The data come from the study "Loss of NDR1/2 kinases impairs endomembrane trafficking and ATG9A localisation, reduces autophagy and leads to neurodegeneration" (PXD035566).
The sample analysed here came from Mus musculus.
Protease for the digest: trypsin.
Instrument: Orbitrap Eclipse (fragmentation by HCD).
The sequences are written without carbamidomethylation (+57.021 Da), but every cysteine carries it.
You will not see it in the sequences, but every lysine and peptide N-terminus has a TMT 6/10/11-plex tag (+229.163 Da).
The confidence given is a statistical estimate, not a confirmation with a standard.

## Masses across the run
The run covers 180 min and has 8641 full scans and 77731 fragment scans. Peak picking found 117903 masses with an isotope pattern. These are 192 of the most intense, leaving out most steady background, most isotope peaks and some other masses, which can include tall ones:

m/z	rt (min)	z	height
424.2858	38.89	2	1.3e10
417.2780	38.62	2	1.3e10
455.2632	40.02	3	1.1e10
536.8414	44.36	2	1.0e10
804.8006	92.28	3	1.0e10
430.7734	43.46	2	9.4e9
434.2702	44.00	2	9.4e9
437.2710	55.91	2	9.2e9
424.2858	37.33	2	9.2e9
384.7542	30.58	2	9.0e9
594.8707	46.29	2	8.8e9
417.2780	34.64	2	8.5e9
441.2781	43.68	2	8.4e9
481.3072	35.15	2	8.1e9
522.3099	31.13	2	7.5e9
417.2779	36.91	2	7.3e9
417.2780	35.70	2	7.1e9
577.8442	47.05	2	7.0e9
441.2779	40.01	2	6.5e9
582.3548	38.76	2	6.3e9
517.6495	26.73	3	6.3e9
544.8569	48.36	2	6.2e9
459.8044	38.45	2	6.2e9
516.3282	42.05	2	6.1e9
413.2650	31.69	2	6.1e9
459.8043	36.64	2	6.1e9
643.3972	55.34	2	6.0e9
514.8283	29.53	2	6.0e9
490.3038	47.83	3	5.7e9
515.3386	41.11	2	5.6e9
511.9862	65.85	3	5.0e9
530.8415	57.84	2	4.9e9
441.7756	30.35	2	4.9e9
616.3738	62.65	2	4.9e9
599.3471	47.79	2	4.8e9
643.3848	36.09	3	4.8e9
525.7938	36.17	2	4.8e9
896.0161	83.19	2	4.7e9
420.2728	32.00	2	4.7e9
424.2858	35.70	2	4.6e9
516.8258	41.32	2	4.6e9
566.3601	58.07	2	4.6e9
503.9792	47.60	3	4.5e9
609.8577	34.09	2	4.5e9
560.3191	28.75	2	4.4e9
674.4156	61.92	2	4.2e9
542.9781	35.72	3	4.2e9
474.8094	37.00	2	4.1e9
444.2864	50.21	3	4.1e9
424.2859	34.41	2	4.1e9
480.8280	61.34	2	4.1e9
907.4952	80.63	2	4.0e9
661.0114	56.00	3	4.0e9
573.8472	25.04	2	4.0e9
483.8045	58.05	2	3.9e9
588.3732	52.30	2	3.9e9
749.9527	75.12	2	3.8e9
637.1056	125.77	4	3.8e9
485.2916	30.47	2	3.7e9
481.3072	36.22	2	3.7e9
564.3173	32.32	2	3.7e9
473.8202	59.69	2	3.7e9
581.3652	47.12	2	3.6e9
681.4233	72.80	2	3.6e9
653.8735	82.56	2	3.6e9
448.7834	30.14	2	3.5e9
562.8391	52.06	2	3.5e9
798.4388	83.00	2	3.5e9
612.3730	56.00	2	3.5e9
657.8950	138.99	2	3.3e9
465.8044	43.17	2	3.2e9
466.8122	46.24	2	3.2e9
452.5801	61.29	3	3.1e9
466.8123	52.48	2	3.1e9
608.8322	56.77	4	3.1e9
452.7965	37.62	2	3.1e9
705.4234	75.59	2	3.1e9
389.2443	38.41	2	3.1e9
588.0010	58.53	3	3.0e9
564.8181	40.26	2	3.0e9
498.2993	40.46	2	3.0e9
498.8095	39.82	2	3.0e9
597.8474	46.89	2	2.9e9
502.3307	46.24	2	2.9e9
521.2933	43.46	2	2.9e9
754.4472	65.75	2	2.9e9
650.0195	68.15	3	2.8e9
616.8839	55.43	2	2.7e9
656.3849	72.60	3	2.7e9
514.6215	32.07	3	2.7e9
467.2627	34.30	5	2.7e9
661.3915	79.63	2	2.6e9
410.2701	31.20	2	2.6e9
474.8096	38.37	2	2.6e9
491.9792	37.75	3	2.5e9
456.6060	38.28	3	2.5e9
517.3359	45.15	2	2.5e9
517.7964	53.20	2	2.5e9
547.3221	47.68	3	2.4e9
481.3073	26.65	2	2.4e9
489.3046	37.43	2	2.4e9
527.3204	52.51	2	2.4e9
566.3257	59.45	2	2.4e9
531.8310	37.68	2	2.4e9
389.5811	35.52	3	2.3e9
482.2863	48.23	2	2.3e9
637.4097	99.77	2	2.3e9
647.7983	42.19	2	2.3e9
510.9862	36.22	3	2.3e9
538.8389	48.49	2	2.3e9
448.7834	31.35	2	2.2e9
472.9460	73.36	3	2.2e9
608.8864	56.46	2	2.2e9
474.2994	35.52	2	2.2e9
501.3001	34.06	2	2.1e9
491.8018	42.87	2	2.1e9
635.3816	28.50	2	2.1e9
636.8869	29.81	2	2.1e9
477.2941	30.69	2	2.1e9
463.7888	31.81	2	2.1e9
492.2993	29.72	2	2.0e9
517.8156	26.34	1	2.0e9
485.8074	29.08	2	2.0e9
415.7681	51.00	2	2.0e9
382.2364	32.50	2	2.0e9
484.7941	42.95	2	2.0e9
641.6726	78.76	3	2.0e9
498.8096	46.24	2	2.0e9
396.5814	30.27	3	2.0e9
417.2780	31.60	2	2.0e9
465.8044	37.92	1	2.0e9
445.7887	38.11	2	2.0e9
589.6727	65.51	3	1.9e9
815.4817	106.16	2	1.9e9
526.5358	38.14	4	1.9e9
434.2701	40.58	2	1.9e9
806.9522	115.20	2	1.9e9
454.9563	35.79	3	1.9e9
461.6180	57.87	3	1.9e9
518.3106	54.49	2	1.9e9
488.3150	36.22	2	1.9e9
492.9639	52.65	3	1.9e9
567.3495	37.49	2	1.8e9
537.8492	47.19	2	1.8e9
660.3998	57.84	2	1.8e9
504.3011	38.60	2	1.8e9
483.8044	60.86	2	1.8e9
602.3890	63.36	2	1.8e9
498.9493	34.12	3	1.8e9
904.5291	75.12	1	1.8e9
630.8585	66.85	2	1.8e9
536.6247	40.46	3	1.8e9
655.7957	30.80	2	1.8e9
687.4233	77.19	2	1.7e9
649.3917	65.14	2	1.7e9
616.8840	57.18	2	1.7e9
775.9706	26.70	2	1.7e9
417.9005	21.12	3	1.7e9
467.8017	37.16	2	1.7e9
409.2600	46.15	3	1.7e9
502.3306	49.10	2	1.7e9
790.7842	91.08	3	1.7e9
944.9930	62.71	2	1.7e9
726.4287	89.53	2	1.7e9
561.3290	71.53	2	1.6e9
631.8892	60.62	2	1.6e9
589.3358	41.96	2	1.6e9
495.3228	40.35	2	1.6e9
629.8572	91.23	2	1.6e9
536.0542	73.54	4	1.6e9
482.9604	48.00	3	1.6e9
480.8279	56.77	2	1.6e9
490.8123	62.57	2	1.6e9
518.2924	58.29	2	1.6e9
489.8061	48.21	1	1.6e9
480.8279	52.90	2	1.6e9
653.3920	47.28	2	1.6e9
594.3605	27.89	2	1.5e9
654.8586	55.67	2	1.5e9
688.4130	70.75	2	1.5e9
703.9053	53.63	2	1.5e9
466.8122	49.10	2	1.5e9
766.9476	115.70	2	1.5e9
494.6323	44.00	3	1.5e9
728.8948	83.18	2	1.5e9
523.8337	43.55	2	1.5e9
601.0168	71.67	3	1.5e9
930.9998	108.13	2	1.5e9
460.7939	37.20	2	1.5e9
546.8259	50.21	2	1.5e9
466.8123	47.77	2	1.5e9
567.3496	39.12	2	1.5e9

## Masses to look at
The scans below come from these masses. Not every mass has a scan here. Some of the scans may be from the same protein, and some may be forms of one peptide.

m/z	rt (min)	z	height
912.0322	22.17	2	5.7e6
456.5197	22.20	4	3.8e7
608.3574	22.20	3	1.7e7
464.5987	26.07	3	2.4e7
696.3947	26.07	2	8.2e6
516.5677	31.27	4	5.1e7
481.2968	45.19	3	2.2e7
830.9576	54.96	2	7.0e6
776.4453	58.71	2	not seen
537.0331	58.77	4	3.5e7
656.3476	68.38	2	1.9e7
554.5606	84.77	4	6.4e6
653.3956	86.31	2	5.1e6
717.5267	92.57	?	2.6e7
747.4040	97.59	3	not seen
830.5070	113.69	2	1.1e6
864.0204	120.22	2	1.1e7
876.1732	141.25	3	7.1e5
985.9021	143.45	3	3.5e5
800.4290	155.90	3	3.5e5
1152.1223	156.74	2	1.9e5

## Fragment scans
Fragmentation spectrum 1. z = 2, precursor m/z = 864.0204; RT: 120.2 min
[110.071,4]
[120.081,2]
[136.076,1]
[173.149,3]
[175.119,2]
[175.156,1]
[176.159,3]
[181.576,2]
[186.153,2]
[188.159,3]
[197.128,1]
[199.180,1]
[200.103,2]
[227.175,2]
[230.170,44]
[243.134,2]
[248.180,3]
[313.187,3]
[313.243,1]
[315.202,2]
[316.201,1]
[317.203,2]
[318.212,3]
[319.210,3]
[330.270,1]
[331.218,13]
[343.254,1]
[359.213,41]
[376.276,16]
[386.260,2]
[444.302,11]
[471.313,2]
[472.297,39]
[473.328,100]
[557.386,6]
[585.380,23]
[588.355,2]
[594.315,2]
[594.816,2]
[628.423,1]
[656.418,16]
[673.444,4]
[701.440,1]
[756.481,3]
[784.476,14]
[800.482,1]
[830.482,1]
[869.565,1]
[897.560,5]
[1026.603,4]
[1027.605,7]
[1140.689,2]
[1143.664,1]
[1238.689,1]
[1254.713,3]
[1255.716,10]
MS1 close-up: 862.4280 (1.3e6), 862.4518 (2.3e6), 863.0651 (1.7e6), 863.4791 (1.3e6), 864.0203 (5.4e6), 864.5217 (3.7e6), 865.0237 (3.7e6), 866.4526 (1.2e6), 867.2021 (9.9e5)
Identified fragments: 376.276 -> y1 +K; 473.328 -> y2 +P; 588.355 -> y3 +D; 701.440 -> y4 +L; 830.482 -> y5 +E; 359.213 -> b1 +E; 472.297 -> b2 +L; 585.380 -> b3 +I; 656.418 -> b4 +A; 784.476 -> b5 +Q; 897.560 -> b6 +L; 1026.603 -> b7 +E; 1254.713 -> b9 +LD; 331.218 -> a1; 444.302 -> a2; 557.386 -> a3; 628.423 -> a4; 756.481 -> a5; 869.565 -> a6; 199.180 -> internal LI-CO; 200.103 -> internal AQ; 227.175 -> internal LI; 243.134 -> internal LE; 313.187 -> internal IAQ; 230.170 -> tag ion
Sequence: ELIAQLELDPK
ID confidence: 99%
From: Ephexin-1 (Ngef, Q8CHT1)

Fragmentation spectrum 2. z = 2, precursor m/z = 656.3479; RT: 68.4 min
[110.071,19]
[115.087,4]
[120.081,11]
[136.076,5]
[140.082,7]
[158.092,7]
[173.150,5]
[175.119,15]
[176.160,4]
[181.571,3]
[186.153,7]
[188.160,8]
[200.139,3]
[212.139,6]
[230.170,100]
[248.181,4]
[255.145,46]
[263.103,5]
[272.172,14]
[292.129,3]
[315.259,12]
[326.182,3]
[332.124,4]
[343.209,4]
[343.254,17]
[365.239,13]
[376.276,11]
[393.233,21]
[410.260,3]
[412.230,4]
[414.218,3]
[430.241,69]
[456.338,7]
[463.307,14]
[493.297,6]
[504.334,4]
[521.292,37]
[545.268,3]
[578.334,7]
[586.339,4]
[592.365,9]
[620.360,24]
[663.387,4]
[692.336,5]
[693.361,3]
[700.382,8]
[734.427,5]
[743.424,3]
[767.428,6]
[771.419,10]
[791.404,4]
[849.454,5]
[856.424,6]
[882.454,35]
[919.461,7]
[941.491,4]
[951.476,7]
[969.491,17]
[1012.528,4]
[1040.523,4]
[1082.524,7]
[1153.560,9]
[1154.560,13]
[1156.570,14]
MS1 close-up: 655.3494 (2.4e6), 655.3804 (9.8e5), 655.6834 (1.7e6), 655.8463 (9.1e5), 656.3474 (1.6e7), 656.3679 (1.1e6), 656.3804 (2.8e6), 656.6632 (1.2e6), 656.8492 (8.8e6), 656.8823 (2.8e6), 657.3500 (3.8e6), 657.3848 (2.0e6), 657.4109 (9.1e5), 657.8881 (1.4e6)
Identified fragments: 175.119 -> y1 +R; 272.172 -> y2 +P; 343.209 -> y3 +A; 430.241 -> y4 +S; 545.268 -> y5 +D; 692.336 -> y6 +F; 791.404 -> y7 +V; 919.461 -> y8 +Q; 393.233 -> b1 +Y; 521.292 -> b2 +Q; 620.360 -> b3 +V; 767.428 -> b4 +F; 882.454 -> b5 +D; 969.491 -> b6 +S; 1040.523 -> b7 +A; 158.092 -> y1-NH3; 255.145 -> y2-NH3; 326.182 -> y3-NH3; 412.230 -> y4-H2O; 951.476 -> b6-H2O; 365.239 -> a1; 493.297 -> a2; 592.365 -> a3; 941.491 -> a6; 1012.528 -> a7; 263.103 -> internal FD; 120.081 -> immonium F; 136.076 -> immonium Y; 230.170 -> tag ion
Sequence: YQVFDSAPR
ID confidence: 99%
From: Ephexin-1 (Ngef, Q8CHT1)
Probably mixed in: IIYDDSK [z=2] - 376.276 -> y1; 456.338 -> b2; 463.307 -> y2; 578.334 -> y3; 693.361 -> y4; 734.427 -> b4; 849.454 -> b5; 856.424 -> y5

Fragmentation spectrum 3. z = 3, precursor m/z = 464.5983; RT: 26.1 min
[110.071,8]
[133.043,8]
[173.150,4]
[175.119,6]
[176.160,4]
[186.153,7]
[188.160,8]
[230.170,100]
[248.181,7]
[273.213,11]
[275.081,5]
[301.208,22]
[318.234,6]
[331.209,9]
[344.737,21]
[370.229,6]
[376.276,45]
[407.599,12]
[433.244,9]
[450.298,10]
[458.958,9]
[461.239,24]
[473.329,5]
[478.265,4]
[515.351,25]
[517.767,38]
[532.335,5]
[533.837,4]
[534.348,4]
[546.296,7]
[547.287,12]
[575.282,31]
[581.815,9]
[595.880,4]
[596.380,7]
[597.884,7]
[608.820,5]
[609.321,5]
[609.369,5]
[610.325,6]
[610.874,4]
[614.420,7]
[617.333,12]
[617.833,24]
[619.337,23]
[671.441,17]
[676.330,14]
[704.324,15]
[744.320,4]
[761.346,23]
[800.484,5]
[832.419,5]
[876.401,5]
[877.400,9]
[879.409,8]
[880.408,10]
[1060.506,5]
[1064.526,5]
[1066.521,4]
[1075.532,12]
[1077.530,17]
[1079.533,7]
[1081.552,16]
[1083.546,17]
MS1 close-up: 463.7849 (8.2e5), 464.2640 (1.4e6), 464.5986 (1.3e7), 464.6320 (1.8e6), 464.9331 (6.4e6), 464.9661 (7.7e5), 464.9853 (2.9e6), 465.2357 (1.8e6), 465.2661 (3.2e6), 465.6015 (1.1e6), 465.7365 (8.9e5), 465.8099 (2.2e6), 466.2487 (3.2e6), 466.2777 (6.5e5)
Identified fragments: 376.276 -> y1 +K; 344.737 -> y4^2+ +GVR; 546.296 -> y7^2+ +CNE; 301.208 -> b1 +A; 461.239 -> b2 +C; 575.282 -> b3 +N; 704.324 -> b4 +E; 761.346 -> b5 +G; 515.351 -> y2-NH3; 614.420 -> y3-NH3; 671.441 -> y4-NH3; 800.484 -> y5-NH3; 744.320 -> b5-NH3; 273.213 -> a1; 433.244 -> a2; 547.287 -> a3; 676.330 -> a4; 133.043 -> immonium C(cam); 230.170 -> tag ion
Sequence: ACNEGVRK
ID confidence: 99%
From: Ephexin-1 (Ngef, Q8CHT1)

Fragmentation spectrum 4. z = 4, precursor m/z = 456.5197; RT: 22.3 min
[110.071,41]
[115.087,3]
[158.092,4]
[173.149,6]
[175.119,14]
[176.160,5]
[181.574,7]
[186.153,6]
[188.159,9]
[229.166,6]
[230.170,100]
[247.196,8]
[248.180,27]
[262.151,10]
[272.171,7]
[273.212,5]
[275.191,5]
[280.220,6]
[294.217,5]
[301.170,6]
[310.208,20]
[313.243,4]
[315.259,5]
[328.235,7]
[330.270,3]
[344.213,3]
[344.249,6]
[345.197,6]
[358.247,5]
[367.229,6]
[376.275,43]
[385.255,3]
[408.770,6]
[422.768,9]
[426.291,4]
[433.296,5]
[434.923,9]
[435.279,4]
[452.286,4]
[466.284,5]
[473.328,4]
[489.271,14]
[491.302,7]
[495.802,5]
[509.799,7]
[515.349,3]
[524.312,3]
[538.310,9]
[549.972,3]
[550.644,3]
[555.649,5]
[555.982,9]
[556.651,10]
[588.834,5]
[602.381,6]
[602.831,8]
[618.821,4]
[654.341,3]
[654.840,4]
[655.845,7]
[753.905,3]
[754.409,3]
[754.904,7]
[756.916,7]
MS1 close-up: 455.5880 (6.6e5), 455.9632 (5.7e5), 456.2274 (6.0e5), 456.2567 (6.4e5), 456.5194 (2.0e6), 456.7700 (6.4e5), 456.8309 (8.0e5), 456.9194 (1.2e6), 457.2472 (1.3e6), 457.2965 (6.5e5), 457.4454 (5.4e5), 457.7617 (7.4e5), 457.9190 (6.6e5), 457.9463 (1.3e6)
Identified fragments: 376.275 -> y1 +K; 310.208 -> y3^2+ +SR; 618.821 -> y9^2+; 294.217 -> b1^2+ +K; 358.247 -> b2^2+ +Q; 422.768 -> b3^2+ +E; 466.284 -> b4^2+ +S; 509.799 -> b5^2+ +S; 538.310 -> b6^2+ +G; 602.831 -> b7^2+ +E; 515.349 -> y2-NH3; 602.381 -> y3-NH3; 230.170 -> tag ion
Sequence: KQESSGESRK
ID confidence: 99%
From: Eukaryotic translation initiation factor 3 subunit C (Eif3c, Q8R1B4)

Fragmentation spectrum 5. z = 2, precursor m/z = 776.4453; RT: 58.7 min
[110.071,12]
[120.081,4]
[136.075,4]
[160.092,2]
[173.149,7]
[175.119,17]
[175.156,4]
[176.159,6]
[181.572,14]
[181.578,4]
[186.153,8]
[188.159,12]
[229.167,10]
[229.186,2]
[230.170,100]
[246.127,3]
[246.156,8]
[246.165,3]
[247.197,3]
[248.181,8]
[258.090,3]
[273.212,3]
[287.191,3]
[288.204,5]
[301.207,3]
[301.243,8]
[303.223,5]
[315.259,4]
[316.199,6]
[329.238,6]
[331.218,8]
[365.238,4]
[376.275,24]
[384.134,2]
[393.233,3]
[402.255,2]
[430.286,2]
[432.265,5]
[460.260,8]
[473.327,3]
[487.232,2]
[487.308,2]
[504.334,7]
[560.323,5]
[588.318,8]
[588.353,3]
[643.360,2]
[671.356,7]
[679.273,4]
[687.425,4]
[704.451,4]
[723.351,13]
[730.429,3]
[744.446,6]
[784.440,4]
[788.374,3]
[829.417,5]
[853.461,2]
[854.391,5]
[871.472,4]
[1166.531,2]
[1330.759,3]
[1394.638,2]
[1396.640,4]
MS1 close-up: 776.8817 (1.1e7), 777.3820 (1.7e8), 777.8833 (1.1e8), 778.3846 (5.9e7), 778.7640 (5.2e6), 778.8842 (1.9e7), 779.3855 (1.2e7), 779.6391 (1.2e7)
Identified fragments: 376.275 -> y1 +K; 504.334 -> y2 +Q; 704.451 -> y4 +SI; 331.218 -> b1 +T; 460.260 -> b2 +E; 588.318 -> b3 +Q; 487.308 -> y2-NH3; 687.425 -> y4-NH3; 671.356 -> b4-CH4SO; 784.440 -> b5-CH4SO; 871.472 -> b6-CH4SO; 303.223 -> a1; 432.265 -> a2; 560.323 -> a3; 744.446 -> precursor-CH4SO^2+; 230.170 -> tag ion
Sequence: TEQM[+15.9949]ISIQK
ID confidence: 99%
From: Ephexin-1 (Ngef, Q8CHT1)

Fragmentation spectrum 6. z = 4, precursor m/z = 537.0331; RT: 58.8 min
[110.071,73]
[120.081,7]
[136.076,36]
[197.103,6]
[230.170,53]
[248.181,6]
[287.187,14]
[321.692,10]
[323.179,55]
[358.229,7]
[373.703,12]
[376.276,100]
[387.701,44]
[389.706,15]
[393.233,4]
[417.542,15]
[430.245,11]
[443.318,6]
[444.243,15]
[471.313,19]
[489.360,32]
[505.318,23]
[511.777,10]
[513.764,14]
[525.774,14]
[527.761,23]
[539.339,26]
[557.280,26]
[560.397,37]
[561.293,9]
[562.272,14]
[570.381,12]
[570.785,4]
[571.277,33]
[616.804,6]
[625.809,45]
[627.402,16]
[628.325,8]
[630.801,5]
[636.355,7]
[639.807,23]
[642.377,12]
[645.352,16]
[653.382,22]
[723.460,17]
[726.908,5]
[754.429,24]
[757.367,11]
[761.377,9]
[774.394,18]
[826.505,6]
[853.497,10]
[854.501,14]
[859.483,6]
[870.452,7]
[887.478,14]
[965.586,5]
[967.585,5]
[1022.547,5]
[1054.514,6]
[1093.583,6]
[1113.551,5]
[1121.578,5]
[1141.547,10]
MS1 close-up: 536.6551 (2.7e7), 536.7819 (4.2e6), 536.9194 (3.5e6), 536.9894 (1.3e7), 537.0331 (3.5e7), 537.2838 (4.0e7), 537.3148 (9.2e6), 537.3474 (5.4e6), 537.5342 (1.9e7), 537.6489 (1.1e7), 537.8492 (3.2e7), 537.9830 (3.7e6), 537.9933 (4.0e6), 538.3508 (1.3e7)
Identified fragments: 376.276 -> y1 +K; 539.339 -> y2 +Y; 653.382 -> y3 +N; 754.429 -> y4 +T; 393.233 -> b1 +Y; 389.706 -> b4^2+ +NRD; 1054.514 -> b6 +FE; 527.761 -> b6^2+; 1141.547 -> b7 +S; 571.277 -> b7^2+; 639.807 -> b8^2+ +H; 636.355 -> y3-NH3; 761.377 -> b4-NH3; 562.272 -> b7-H2O^2+; 630.801 -> b8-H2O^2+; 1113.551 -> a7; 110.071 -> immonium H; 120.081 -> immonium F; 136.076 -> immonium Y; 230.170 -> tag ion
Sequence: YNRDFESHITNYK
ID confidence: 99%
From: Eukaryotic translation initiation factor 3 subunit C (Eif3c, Q8R1B4)
Probably mixed in: AGLVGPELHEK [z=3] - 358.229 -> b2; 471.313 -> b3; 505.318 -> y2; 570.381 -> b4; 627.402 -> b5; 642.377 -> y3; 853.497 -> b7

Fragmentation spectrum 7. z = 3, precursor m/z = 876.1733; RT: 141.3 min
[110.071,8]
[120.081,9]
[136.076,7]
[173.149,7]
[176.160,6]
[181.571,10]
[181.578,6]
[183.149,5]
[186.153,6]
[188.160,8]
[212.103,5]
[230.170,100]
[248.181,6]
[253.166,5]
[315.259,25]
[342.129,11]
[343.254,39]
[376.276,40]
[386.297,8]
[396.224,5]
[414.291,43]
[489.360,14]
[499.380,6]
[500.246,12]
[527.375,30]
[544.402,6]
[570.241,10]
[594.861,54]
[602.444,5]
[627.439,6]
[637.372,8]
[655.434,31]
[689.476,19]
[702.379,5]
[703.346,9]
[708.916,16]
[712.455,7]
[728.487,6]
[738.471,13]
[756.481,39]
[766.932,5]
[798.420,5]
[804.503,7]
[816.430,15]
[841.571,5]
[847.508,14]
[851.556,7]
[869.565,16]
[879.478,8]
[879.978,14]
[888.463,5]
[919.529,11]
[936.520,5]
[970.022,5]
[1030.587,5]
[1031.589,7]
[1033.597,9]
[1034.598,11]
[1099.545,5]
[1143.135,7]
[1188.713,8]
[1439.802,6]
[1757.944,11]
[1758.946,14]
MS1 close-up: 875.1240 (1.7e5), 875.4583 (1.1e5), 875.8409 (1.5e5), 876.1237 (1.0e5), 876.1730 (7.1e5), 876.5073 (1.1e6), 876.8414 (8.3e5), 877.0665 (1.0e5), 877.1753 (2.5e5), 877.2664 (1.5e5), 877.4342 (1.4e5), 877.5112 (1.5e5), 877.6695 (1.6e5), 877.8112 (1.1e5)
Identified fragments: 376.276 -> y1 +K; 489.360 -> y2 +L; 602.444 -> y3 +L; 689.476 -> y4 +S; 804.503 -> y5 +D; 919.529 -> y6 +D; 1188.713 -> y8 +LR; 594.861 -> y8^2+; 708.916 -> y10^2+ +LD; 1757.944 -> y13 +PED; 879.478 -> y13^2+; 343.254 -> b1 +L; 414.291 -> b2 +A; 527.375 -> b3 +L; 655.434 -> b4 +Q; 756.481 -> b5 +T; 869.565 -> b6 +I; 738.471 -> b5-H2O; 851.556 -> b6-H2O; 315.259 -> a1; 386.297 -> a2; 499.380 -> a3; 627.439 -> a4; 728.487 -> a5; 841.571 -> a6; 342.129 -> internal PED; 500.246 -> internal DLRD; 570.241 -> internal PEDLD; 230.170 -> tag ion; 879.978 -> y13^2+ isotope; 1758.946 -> y13 isotope
Sequence: LALQTIPEDLDLRDDSLLK
ID confidence: 99%
From: Poly(A) polymerase alpha (Papola, Q61183) (or a close relative)

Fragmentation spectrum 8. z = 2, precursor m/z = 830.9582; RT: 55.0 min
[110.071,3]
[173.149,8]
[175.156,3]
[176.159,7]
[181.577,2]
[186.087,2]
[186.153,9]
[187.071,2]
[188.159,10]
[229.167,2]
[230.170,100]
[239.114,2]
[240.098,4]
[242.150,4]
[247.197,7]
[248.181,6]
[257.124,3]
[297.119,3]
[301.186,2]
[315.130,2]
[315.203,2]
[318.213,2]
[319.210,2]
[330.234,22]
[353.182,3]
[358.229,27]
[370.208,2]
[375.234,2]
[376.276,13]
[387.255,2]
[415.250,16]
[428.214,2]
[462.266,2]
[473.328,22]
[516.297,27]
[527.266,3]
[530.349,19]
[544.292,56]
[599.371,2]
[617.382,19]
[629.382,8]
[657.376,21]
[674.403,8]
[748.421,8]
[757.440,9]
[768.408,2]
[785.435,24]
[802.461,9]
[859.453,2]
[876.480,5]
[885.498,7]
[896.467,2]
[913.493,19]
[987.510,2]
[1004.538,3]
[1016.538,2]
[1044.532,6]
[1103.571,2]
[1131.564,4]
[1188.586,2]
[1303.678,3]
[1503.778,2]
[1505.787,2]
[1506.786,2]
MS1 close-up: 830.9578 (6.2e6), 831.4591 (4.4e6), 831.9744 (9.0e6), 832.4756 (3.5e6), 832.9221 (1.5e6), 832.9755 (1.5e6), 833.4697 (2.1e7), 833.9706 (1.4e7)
Identified fragments: 376.276 -> y1 +K; 473.328 -> y2 +P; 530.349 -> y3 +G; 617.382 -> y4 +S; 748.421 -> y5 +M; 876.480 -> y6 +Q; 1004.538 -> y7 +Q; 1303.678 -> y10 +GEL; 358.229 -> b1 +Q; 415.250 -> b2 +G; 544.292 -> b3 +E; 657.376 -> b4 +L; 785.435 -> b5 +Q; 913.493 -> b6 +Q; 1044.532 -> b7 +M; 1131.564 -> b8 +S; 1188.586 -> b9 +G; 599.371 -> y4-H2O; 859.453 -> y6-NH3; 987.510 -> y7-NH3; 527.266 -> b3-NH3; 768.408 -> b5-NH3; 896.467 -> b6-NH3; 330.234 -> a1; 387.255 -> a2; 516.297 -> a3; 629.382 -> a4; 757.440 -> a5; 885.498 -> a6; 1016.538 -> a7; 1103.571 -> a8; 187.071 -> internal GE; 242.150 -> internal LQ; 257.124 -> internal QQ; 370.208 -> internal LQQ; 428.214 -> internal GELQ; 230.170 -> tag ion
Sequence: QGELQQMSGPK
ID confidence: 99%
From: Ephexin-1 (Ngef, Q8CHT1)

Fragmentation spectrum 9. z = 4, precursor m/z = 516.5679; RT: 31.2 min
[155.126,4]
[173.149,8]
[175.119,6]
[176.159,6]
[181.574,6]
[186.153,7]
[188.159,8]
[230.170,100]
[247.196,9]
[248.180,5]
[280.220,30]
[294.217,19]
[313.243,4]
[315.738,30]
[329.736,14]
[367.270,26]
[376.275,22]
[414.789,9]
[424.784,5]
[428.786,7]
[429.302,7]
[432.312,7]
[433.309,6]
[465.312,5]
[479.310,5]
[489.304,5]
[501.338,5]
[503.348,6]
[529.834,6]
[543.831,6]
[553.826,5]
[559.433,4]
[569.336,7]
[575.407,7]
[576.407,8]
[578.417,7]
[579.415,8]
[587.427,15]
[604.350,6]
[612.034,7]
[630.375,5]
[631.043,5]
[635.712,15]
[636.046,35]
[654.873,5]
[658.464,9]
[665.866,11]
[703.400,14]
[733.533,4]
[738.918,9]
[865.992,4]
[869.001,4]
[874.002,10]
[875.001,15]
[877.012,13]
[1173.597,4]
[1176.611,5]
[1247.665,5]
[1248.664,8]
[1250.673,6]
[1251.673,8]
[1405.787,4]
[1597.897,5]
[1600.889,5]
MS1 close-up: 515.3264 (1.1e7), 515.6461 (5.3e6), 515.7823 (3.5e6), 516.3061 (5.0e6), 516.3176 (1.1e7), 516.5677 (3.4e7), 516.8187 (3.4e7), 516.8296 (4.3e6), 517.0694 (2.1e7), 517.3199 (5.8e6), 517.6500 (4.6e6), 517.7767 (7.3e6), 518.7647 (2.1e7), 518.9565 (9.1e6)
Identified fragments: 376.275 -> y1 +K; 733.533 -> y2 +K; 367.270 -> y2^2+; 424.784 -> y3^2+ +D; 489.304 -> y4^2+ +E; 553.826 -> y5^2+ +E; 604.350 -> y6^2+ +T; 654.873 -> y7^2+ +T; 1405.787 -> y8 +P; 703.400 -> y8^2+; 738.918 -> y9^2+ +A; 587.427 -> b1 +K; 294.217 -> b1^2+; 658.464 -> b2 +A; 329.736 -> b2^2+; 428.786 -> b4^2+ +PT; 479.310 -> b5^2+ +T; 543.831 -> b6^2+ +E; 665.866 -> b8^2+ +ED; 559.433 -> a1; 230.170 -> tag ion
Sequence: KAPTTEEDKK
ID confidence: 99%
From: Eukaryotic translation initiation factor 3 subunit C (Eif3c, Q8R1B4)

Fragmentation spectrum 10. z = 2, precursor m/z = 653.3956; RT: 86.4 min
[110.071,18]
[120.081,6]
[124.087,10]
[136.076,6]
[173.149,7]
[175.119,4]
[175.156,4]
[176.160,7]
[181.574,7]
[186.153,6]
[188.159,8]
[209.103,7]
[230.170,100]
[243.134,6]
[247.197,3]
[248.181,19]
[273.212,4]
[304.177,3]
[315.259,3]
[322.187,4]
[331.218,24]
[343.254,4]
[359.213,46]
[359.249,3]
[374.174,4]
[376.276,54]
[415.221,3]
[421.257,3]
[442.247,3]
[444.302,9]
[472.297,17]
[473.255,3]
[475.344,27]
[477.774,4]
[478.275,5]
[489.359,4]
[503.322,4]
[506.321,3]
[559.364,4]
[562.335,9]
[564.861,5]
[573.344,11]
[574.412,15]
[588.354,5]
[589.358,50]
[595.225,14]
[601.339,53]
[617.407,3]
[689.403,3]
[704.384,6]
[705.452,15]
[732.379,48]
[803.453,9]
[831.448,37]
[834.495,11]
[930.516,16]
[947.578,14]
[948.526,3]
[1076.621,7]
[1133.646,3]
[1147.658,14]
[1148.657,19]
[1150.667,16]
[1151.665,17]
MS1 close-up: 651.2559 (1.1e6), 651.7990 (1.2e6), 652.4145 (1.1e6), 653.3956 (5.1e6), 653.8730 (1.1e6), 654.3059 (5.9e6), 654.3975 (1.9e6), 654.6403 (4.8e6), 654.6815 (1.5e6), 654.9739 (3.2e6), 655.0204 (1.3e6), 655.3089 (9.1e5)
Identified fragments: 376.276 -> y1 +K; 475.344 -> y2 +V; 574.412 -> y3 +V; 705.452 -> y4 +M; 834.495 -> y5 +E; 947.578 -> y6 +L; 359.213 -> b1 +E; 472.297 -> b2 +L; 601.339 -> b3 +E; 732.379 -> b4 +M; 831.448 -> b5 +V; 930.516 -> b6 +V; 359.249 -> y1-NH3; 331.218 -> a1; 444.302 -> a2; 573.344 -> a3; 704.384 -> a4; 803.453 -> a5; 243.134 -> internal LE; 374.174 -> internal LEM; 230.170 -> tag ion
Sequence: ELEMVVK
ID confidence: 99%
From: Ephexin-1 (Ngef, Q8CHT1)

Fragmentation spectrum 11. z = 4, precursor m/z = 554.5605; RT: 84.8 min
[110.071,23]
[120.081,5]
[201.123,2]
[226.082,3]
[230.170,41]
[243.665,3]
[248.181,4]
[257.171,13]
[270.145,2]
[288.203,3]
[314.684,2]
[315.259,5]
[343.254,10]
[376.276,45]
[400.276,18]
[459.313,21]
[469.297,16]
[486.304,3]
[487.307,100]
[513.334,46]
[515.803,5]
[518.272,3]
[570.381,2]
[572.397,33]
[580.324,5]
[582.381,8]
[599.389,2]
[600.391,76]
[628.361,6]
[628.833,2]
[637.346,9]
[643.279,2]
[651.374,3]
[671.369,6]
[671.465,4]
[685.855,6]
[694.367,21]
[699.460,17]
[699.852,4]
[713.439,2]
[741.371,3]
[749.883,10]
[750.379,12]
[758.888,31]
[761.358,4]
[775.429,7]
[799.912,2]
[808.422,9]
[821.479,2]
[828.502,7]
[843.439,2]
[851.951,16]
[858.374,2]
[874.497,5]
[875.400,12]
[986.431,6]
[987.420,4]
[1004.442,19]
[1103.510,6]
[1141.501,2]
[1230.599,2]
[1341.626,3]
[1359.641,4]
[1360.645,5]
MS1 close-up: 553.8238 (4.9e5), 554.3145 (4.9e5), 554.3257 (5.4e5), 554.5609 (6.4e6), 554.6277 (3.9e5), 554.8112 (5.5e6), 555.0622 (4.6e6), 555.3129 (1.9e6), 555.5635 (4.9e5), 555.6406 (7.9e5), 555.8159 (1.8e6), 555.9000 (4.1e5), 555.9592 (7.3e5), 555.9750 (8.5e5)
Identified fragments: 376.276 -> y1 +K; 513.334 -> y2 +H; 257.171 -> y2^2+; 628.361 -> y3 +D; 314.684 -> y3^2+; 775.429 -> y4 +F; 874.497 -> y5 +V; 515.803 -> y6^2+ +R; 580.324 -> y7^2+ +E; 637.346 -> y8^2+ +N; 694.367 -> y9^2+ +N; 758.888 -> y10^2+ +E; 808.422 -> y11^2+ +V; 343.254 -> b1 +L; 400.276 -> b2 +G; 487.307 -> b3 +S; 600.391 -> b4 +L; 699.460 -> b5 +V; 828.502 -> b6 +E; 671.369 -> b10^2+; 851.951 -> b13^2+ +VFD; 628.833 -> y8-NH3^2+; 685.855 -> y9-NH3^2+; 749.883 -> y10-H2O^2+; 750.379 -> y10-NH3^2+; 799.912 -> y11-NH3^2+; 469.297 -> b3-H2O; 582.381 -> b4-H2O; 843.439 -> b13-NH3^2+; 315.259 -> a1; 459.313 -> a3; 572.397 -> a4; 671.465 -> a5; 201.123 -> internal SL; 518.272 -> internal RVFD; 110.071 -> immonium H; 120.081 -> immonium F; 230.170 -> tag ion
Sequence: LGSLVENNERVFDHK
ID confidence: 99%
From: Eukaryotic translation initiation factor 3 subunit C (Eif3c, Q8R1B4)

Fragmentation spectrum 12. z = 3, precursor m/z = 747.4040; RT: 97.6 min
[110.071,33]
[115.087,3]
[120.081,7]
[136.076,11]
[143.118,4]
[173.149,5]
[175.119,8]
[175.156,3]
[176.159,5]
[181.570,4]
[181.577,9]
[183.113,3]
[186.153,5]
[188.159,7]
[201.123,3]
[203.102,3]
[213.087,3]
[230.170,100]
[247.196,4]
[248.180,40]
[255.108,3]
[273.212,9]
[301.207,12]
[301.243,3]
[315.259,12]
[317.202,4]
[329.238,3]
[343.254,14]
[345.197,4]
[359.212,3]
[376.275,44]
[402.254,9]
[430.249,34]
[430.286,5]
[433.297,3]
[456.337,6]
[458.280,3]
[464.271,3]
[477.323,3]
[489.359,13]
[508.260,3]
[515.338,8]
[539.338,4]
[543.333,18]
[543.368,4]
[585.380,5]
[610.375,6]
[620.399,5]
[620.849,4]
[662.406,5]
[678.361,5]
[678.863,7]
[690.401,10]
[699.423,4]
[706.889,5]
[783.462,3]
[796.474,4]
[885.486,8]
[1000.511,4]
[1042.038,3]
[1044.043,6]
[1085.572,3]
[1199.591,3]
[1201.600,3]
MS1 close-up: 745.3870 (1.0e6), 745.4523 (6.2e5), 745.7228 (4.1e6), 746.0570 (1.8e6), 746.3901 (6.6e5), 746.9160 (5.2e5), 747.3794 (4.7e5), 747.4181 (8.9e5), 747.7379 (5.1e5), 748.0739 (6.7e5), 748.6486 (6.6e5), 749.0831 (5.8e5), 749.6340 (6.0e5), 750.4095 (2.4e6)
Identified fragments: 376.275 -> y1 +K; 489.359 -> y2 +L; 620.399 -> y3 +M; 783.462 -> y4 +Y; 620.849 -> y8^2+; 678.361 -> y9^2+ +D; 343.254 -> b1 +L; 456.337 -> b2 +L; 585.380 -> b3 +E; 699.423 -> b4 +N; 885.486 -> b6 +AD; 1000.511 -> b7 +D; 315.259 -> a1; 136.076 -> immonium Y; 230.170 -> tag ion; 678.863 -> y9^2+ isotope
Sequence: LLENADDREATYMLK
ID confidence: 99%
From: Ephexin-1 (Ngef, Q8CHT1)

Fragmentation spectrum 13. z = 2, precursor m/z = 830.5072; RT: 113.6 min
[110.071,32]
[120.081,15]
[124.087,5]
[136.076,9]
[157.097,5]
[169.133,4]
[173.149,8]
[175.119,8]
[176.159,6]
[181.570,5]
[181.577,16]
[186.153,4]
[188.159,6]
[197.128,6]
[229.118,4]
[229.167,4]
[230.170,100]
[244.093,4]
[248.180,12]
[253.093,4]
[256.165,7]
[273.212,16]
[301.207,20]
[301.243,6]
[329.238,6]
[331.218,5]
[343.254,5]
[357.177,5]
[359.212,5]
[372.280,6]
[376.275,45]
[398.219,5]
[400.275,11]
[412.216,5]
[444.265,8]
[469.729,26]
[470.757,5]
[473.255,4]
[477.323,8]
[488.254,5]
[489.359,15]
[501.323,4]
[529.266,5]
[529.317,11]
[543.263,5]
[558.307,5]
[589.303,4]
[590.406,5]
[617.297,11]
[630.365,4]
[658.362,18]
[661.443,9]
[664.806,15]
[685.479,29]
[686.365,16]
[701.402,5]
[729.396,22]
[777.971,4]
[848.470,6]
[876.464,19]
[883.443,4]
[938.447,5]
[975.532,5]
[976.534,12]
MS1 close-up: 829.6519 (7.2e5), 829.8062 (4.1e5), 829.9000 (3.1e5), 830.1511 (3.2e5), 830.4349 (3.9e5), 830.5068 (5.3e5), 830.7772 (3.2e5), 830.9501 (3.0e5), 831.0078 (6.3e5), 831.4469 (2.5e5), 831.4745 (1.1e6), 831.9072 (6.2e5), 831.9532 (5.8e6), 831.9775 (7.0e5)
Identified fragments: 376.275 -> y1 +K; 489.359 -> y2 +I; 685.479 -> y4 +PV; 301.207 -> b1 +A; 400.275 -> b2 +V; 529.317 -> b3 +E; 658.362 -> b4 +E; 729.396 -> b5 +A; 876.464 -> b6 +F; 975.532 -> b7 +V; 273.212 -> a1; 372.280 -> a2; 501.323 -> a3; 630.365 -> a4; 701.402 -> a5; 848.470 -> a6; 120.081 -> immonium F; 230.170 -> tag ion
Sequence: AVEEAFVPVIK
ID confidence: 99%
From: Poly(A) polymerase alpha (Papola, Q61183) (or a close relative)

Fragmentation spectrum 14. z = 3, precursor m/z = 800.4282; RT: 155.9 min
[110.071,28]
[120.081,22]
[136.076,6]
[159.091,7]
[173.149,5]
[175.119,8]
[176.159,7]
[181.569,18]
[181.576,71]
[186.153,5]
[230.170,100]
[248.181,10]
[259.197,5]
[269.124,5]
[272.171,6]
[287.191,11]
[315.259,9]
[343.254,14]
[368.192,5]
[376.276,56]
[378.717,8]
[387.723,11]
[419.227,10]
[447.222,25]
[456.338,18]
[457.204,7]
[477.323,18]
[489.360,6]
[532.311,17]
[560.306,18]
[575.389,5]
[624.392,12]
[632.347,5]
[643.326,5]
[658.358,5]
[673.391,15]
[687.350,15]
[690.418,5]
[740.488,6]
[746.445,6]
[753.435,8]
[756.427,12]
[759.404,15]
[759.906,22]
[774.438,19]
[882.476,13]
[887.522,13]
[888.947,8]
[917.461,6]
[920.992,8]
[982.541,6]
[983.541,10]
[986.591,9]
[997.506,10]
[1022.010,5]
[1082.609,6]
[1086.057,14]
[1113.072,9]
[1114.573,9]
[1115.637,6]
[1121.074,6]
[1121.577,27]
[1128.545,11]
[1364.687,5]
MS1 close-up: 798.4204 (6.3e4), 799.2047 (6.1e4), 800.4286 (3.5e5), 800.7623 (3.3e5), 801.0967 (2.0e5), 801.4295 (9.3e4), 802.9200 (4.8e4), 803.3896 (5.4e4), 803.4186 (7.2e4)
Identified fragments: 376.276 -> y1 +K; 477.323 -> y2 +T; 624.392 -> y3 +F; 753.435 -> y4 +E; 882.476 -> y5 +E; 997.506 -> y6 +D; 1128.545 -> y7 +M; 287.191 -> b1 +G; 447.222 -> b2 +C; 560.306 -> b3 +I; 673.391 -> b4 +L; 774.438 -> b5 +T; 887.522 -> b6 +L; 986.591 -> b7 +V; 1115.637 -> b8 +E; 759.404 -> b11^2+ +RMD; 756.427 -> b5-H2O; 259.197 -> a1; 419.227 -> a2; 532.311 -> a3; 746.445 -> a5; 120.081 -> immonium F; 230.170 -> tag ion; 759.906 -> b11^2+ isotope
Sequence: GCILTLVERMDEEFTK
ID confidence: 99%
From: Eukaryotic translation initiation factor 3 subunit C (Eif3c, Q8R1B4)

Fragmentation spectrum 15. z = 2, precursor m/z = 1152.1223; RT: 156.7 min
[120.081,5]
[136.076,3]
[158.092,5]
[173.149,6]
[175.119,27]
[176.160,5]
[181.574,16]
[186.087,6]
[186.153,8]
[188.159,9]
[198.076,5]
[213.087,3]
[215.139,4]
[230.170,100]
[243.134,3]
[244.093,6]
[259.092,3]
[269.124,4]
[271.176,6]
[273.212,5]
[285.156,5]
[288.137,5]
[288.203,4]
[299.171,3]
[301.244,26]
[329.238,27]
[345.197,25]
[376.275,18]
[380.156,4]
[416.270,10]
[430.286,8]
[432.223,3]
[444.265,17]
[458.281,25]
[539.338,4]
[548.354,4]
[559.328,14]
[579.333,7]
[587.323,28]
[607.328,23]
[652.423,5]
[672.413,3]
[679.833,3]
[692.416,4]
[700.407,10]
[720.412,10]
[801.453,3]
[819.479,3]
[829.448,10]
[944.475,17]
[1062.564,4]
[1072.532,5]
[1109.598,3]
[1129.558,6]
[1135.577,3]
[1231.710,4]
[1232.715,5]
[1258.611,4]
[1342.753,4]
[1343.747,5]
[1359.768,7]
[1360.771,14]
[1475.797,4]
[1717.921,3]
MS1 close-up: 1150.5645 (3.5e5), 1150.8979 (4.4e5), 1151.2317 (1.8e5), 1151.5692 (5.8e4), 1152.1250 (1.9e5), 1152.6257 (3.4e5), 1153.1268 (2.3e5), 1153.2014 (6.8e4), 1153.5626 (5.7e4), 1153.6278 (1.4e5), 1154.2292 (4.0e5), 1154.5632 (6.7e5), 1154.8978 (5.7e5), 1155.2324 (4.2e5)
Identified fragments: 175.119 -> y1 +R; 288.203 -> y2 +L; 548.354 -> y4 +FI; 1231.710 -> y11; 1359.768 -> y12 +Q; 329.238 -> b1 +V; 458.281 -> b2 +E; 587.323 -> b3 +E; 700.407 -> b4 +L; 829.448 -> b5 +E; 944.475 -> b6 +D; 1072.532 -> b7 +Q; 1129.558 -> b8 +G; 158.092 -> y1-NH3; 271.176 -> y2-NH3; 579.333 -> y10-NH3^2+; 1342.753 -> y12-NH3; 301.244 -> a1; 430.286 -> a2; 559.328 -> a3; 672.413 -> a4; 801.453 -> a5; 285.156 -> internal ANV; 299.171 -> internal LAN; 432.223 -> internal ANVF; 120.081 -> immonium F; 230.170 -> tag ion; 1232.715 -> y11 isotope; 1343.747 -> y12-NH3 isotope
Sequence: VEELEDQGQTLANVFILR
ID confidence: 99%
From: Ephexin-1 (Ngef, Q8CHT1)

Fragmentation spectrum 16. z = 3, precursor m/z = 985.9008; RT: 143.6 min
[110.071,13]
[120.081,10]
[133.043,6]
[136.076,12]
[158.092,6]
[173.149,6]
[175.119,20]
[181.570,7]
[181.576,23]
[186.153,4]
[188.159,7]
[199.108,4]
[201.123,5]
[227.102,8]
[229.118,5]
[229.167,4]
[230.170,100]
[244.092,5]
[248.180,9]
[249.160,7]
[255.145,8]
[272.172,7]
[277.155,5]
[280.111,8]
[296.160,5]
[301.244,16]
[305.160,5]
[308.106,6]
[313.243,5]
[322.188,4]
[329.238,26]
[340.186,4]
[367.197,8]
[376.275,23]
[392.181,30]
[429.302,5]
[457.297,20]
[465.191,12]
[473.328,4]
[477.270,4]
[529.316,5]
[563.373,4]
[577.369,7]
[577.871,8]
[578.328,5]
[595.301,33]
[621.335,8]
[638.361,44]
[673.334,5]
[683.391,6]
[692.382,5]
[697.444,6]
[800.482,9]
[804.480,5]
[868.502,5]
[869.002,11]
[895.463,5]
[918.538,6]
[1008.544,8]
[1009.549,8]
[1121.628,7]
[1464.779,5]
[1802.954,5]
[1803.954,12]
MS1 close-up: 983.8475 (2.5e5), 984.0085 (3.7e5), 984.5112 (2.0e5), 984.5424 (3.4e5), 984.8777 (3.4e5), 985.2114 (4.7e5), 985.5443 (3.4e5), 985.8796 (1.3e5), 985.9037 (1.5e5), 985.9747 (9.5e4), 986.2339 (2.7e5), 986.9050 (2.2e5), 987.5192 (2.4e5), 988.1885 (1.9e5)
Identified fragments: 175.119 -> y1 +R; 272.172 -> y2 +P; 638.361 -> y6; 1008.544 -> y10; 1121.628 -> y11 +L; 1802.954 -> y17; 329.238 -> b1 +V; 457.297 -> b2 +Q; 683.391 -> b4 +PE; 577.369 -> b6^2+ +LK; 868.502 -> b11^2+; 158.092 -> y1-NH3; 255.145 -> y2-NH3; 621.335 -> y6-NH3; 301.244 -> a1; 429.302 -> a2; 296.160 -> internal PPT; 340.186 -> internal PEL; 367.197 -> internal PPTA; 697.444 -> internal PELK; 230.170 -> tag ion; 577.871 -> b6^2+ isotope; 869.002 -> b11^2+ isotope; 1009.549 -> y10 isotope
Sequence: VQPELKPLENEVLGALEPPTAPR
ID confidence: 90%
From: E3 ubiquitin-protein ligase LRSAM1 (Lrsam1, Q80ZI6)

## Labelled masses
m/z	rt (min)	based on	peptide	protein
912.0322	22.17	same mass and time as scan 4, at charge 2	KQESSGESRK	Eif3c
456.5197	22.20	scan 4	KQESSGESRK	Eif3c
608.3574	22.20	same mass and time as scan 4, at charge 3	KQESSGESRK	Eif3c
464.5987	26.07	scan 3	ACNEGVRK	Ngef
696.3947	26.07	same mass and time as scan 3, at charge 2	ACNEGVRK	Ngef
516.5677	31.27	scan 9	KAPTTEEDKK	Eif3c
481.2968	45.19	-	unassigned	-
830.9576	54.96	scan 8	QGELQQMSGPK	Ngef
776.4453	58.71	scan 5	TEQM[+15.9949]ISIQK	Ngef
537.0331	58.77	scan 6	YNRDFESHITNYK	Eif3c
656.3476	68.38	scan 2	YQVFDSAPR	Ngef
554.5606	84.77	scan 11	LGSLVENNERVFDHK	Eif3c
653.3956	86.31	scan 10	ELEMVVK	Ngef
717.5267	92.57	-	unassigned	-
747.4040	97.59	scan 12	LLENADDREATYMLK	Ngef
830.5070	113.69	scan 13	AVEEAFVPVIK	Papola (or a close relative)
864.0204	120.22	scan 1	ELIAQLELDPK	Ngef
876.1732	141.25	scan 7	LALQTIPEDLDLRDDSLLK	Papola (or a close relative)
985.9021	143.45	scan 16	VQPELKPLENEVLGALEPPTAPR	Lrsam1
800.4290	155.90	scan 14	GCILTLVERMDEEFTK	Eif3c
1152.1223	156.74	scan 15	VEELEDQGQTLANVFILR	Ngef

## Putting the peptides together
- Scans 1, 2, 3, 5, 8, 10, 12 and 15: 8 peptides of Ephexin-1 (Ngef, Q8CHT1). These scans cover residues 389-399, 446-460, 464-472, 493-503, 537-545 and 550-582 of its 710 residues.
- Scans 4, 6, 9, 11 and 14: 5 peptides of Eukaryotic translation initiation factor 3 subunit C (Eif3c, Q8R1B4). These scans cover residues 148-160, 200-209, 257-266, 440-455 and 861-875 of its 911 residues.
- Scans 7 and 13: 2 peptides of Poly(A) polymerase alpha (Papola, Q61183). These scans cover residues 148-158 and 173-191 of its 739 residues. Each could also come from a close relative.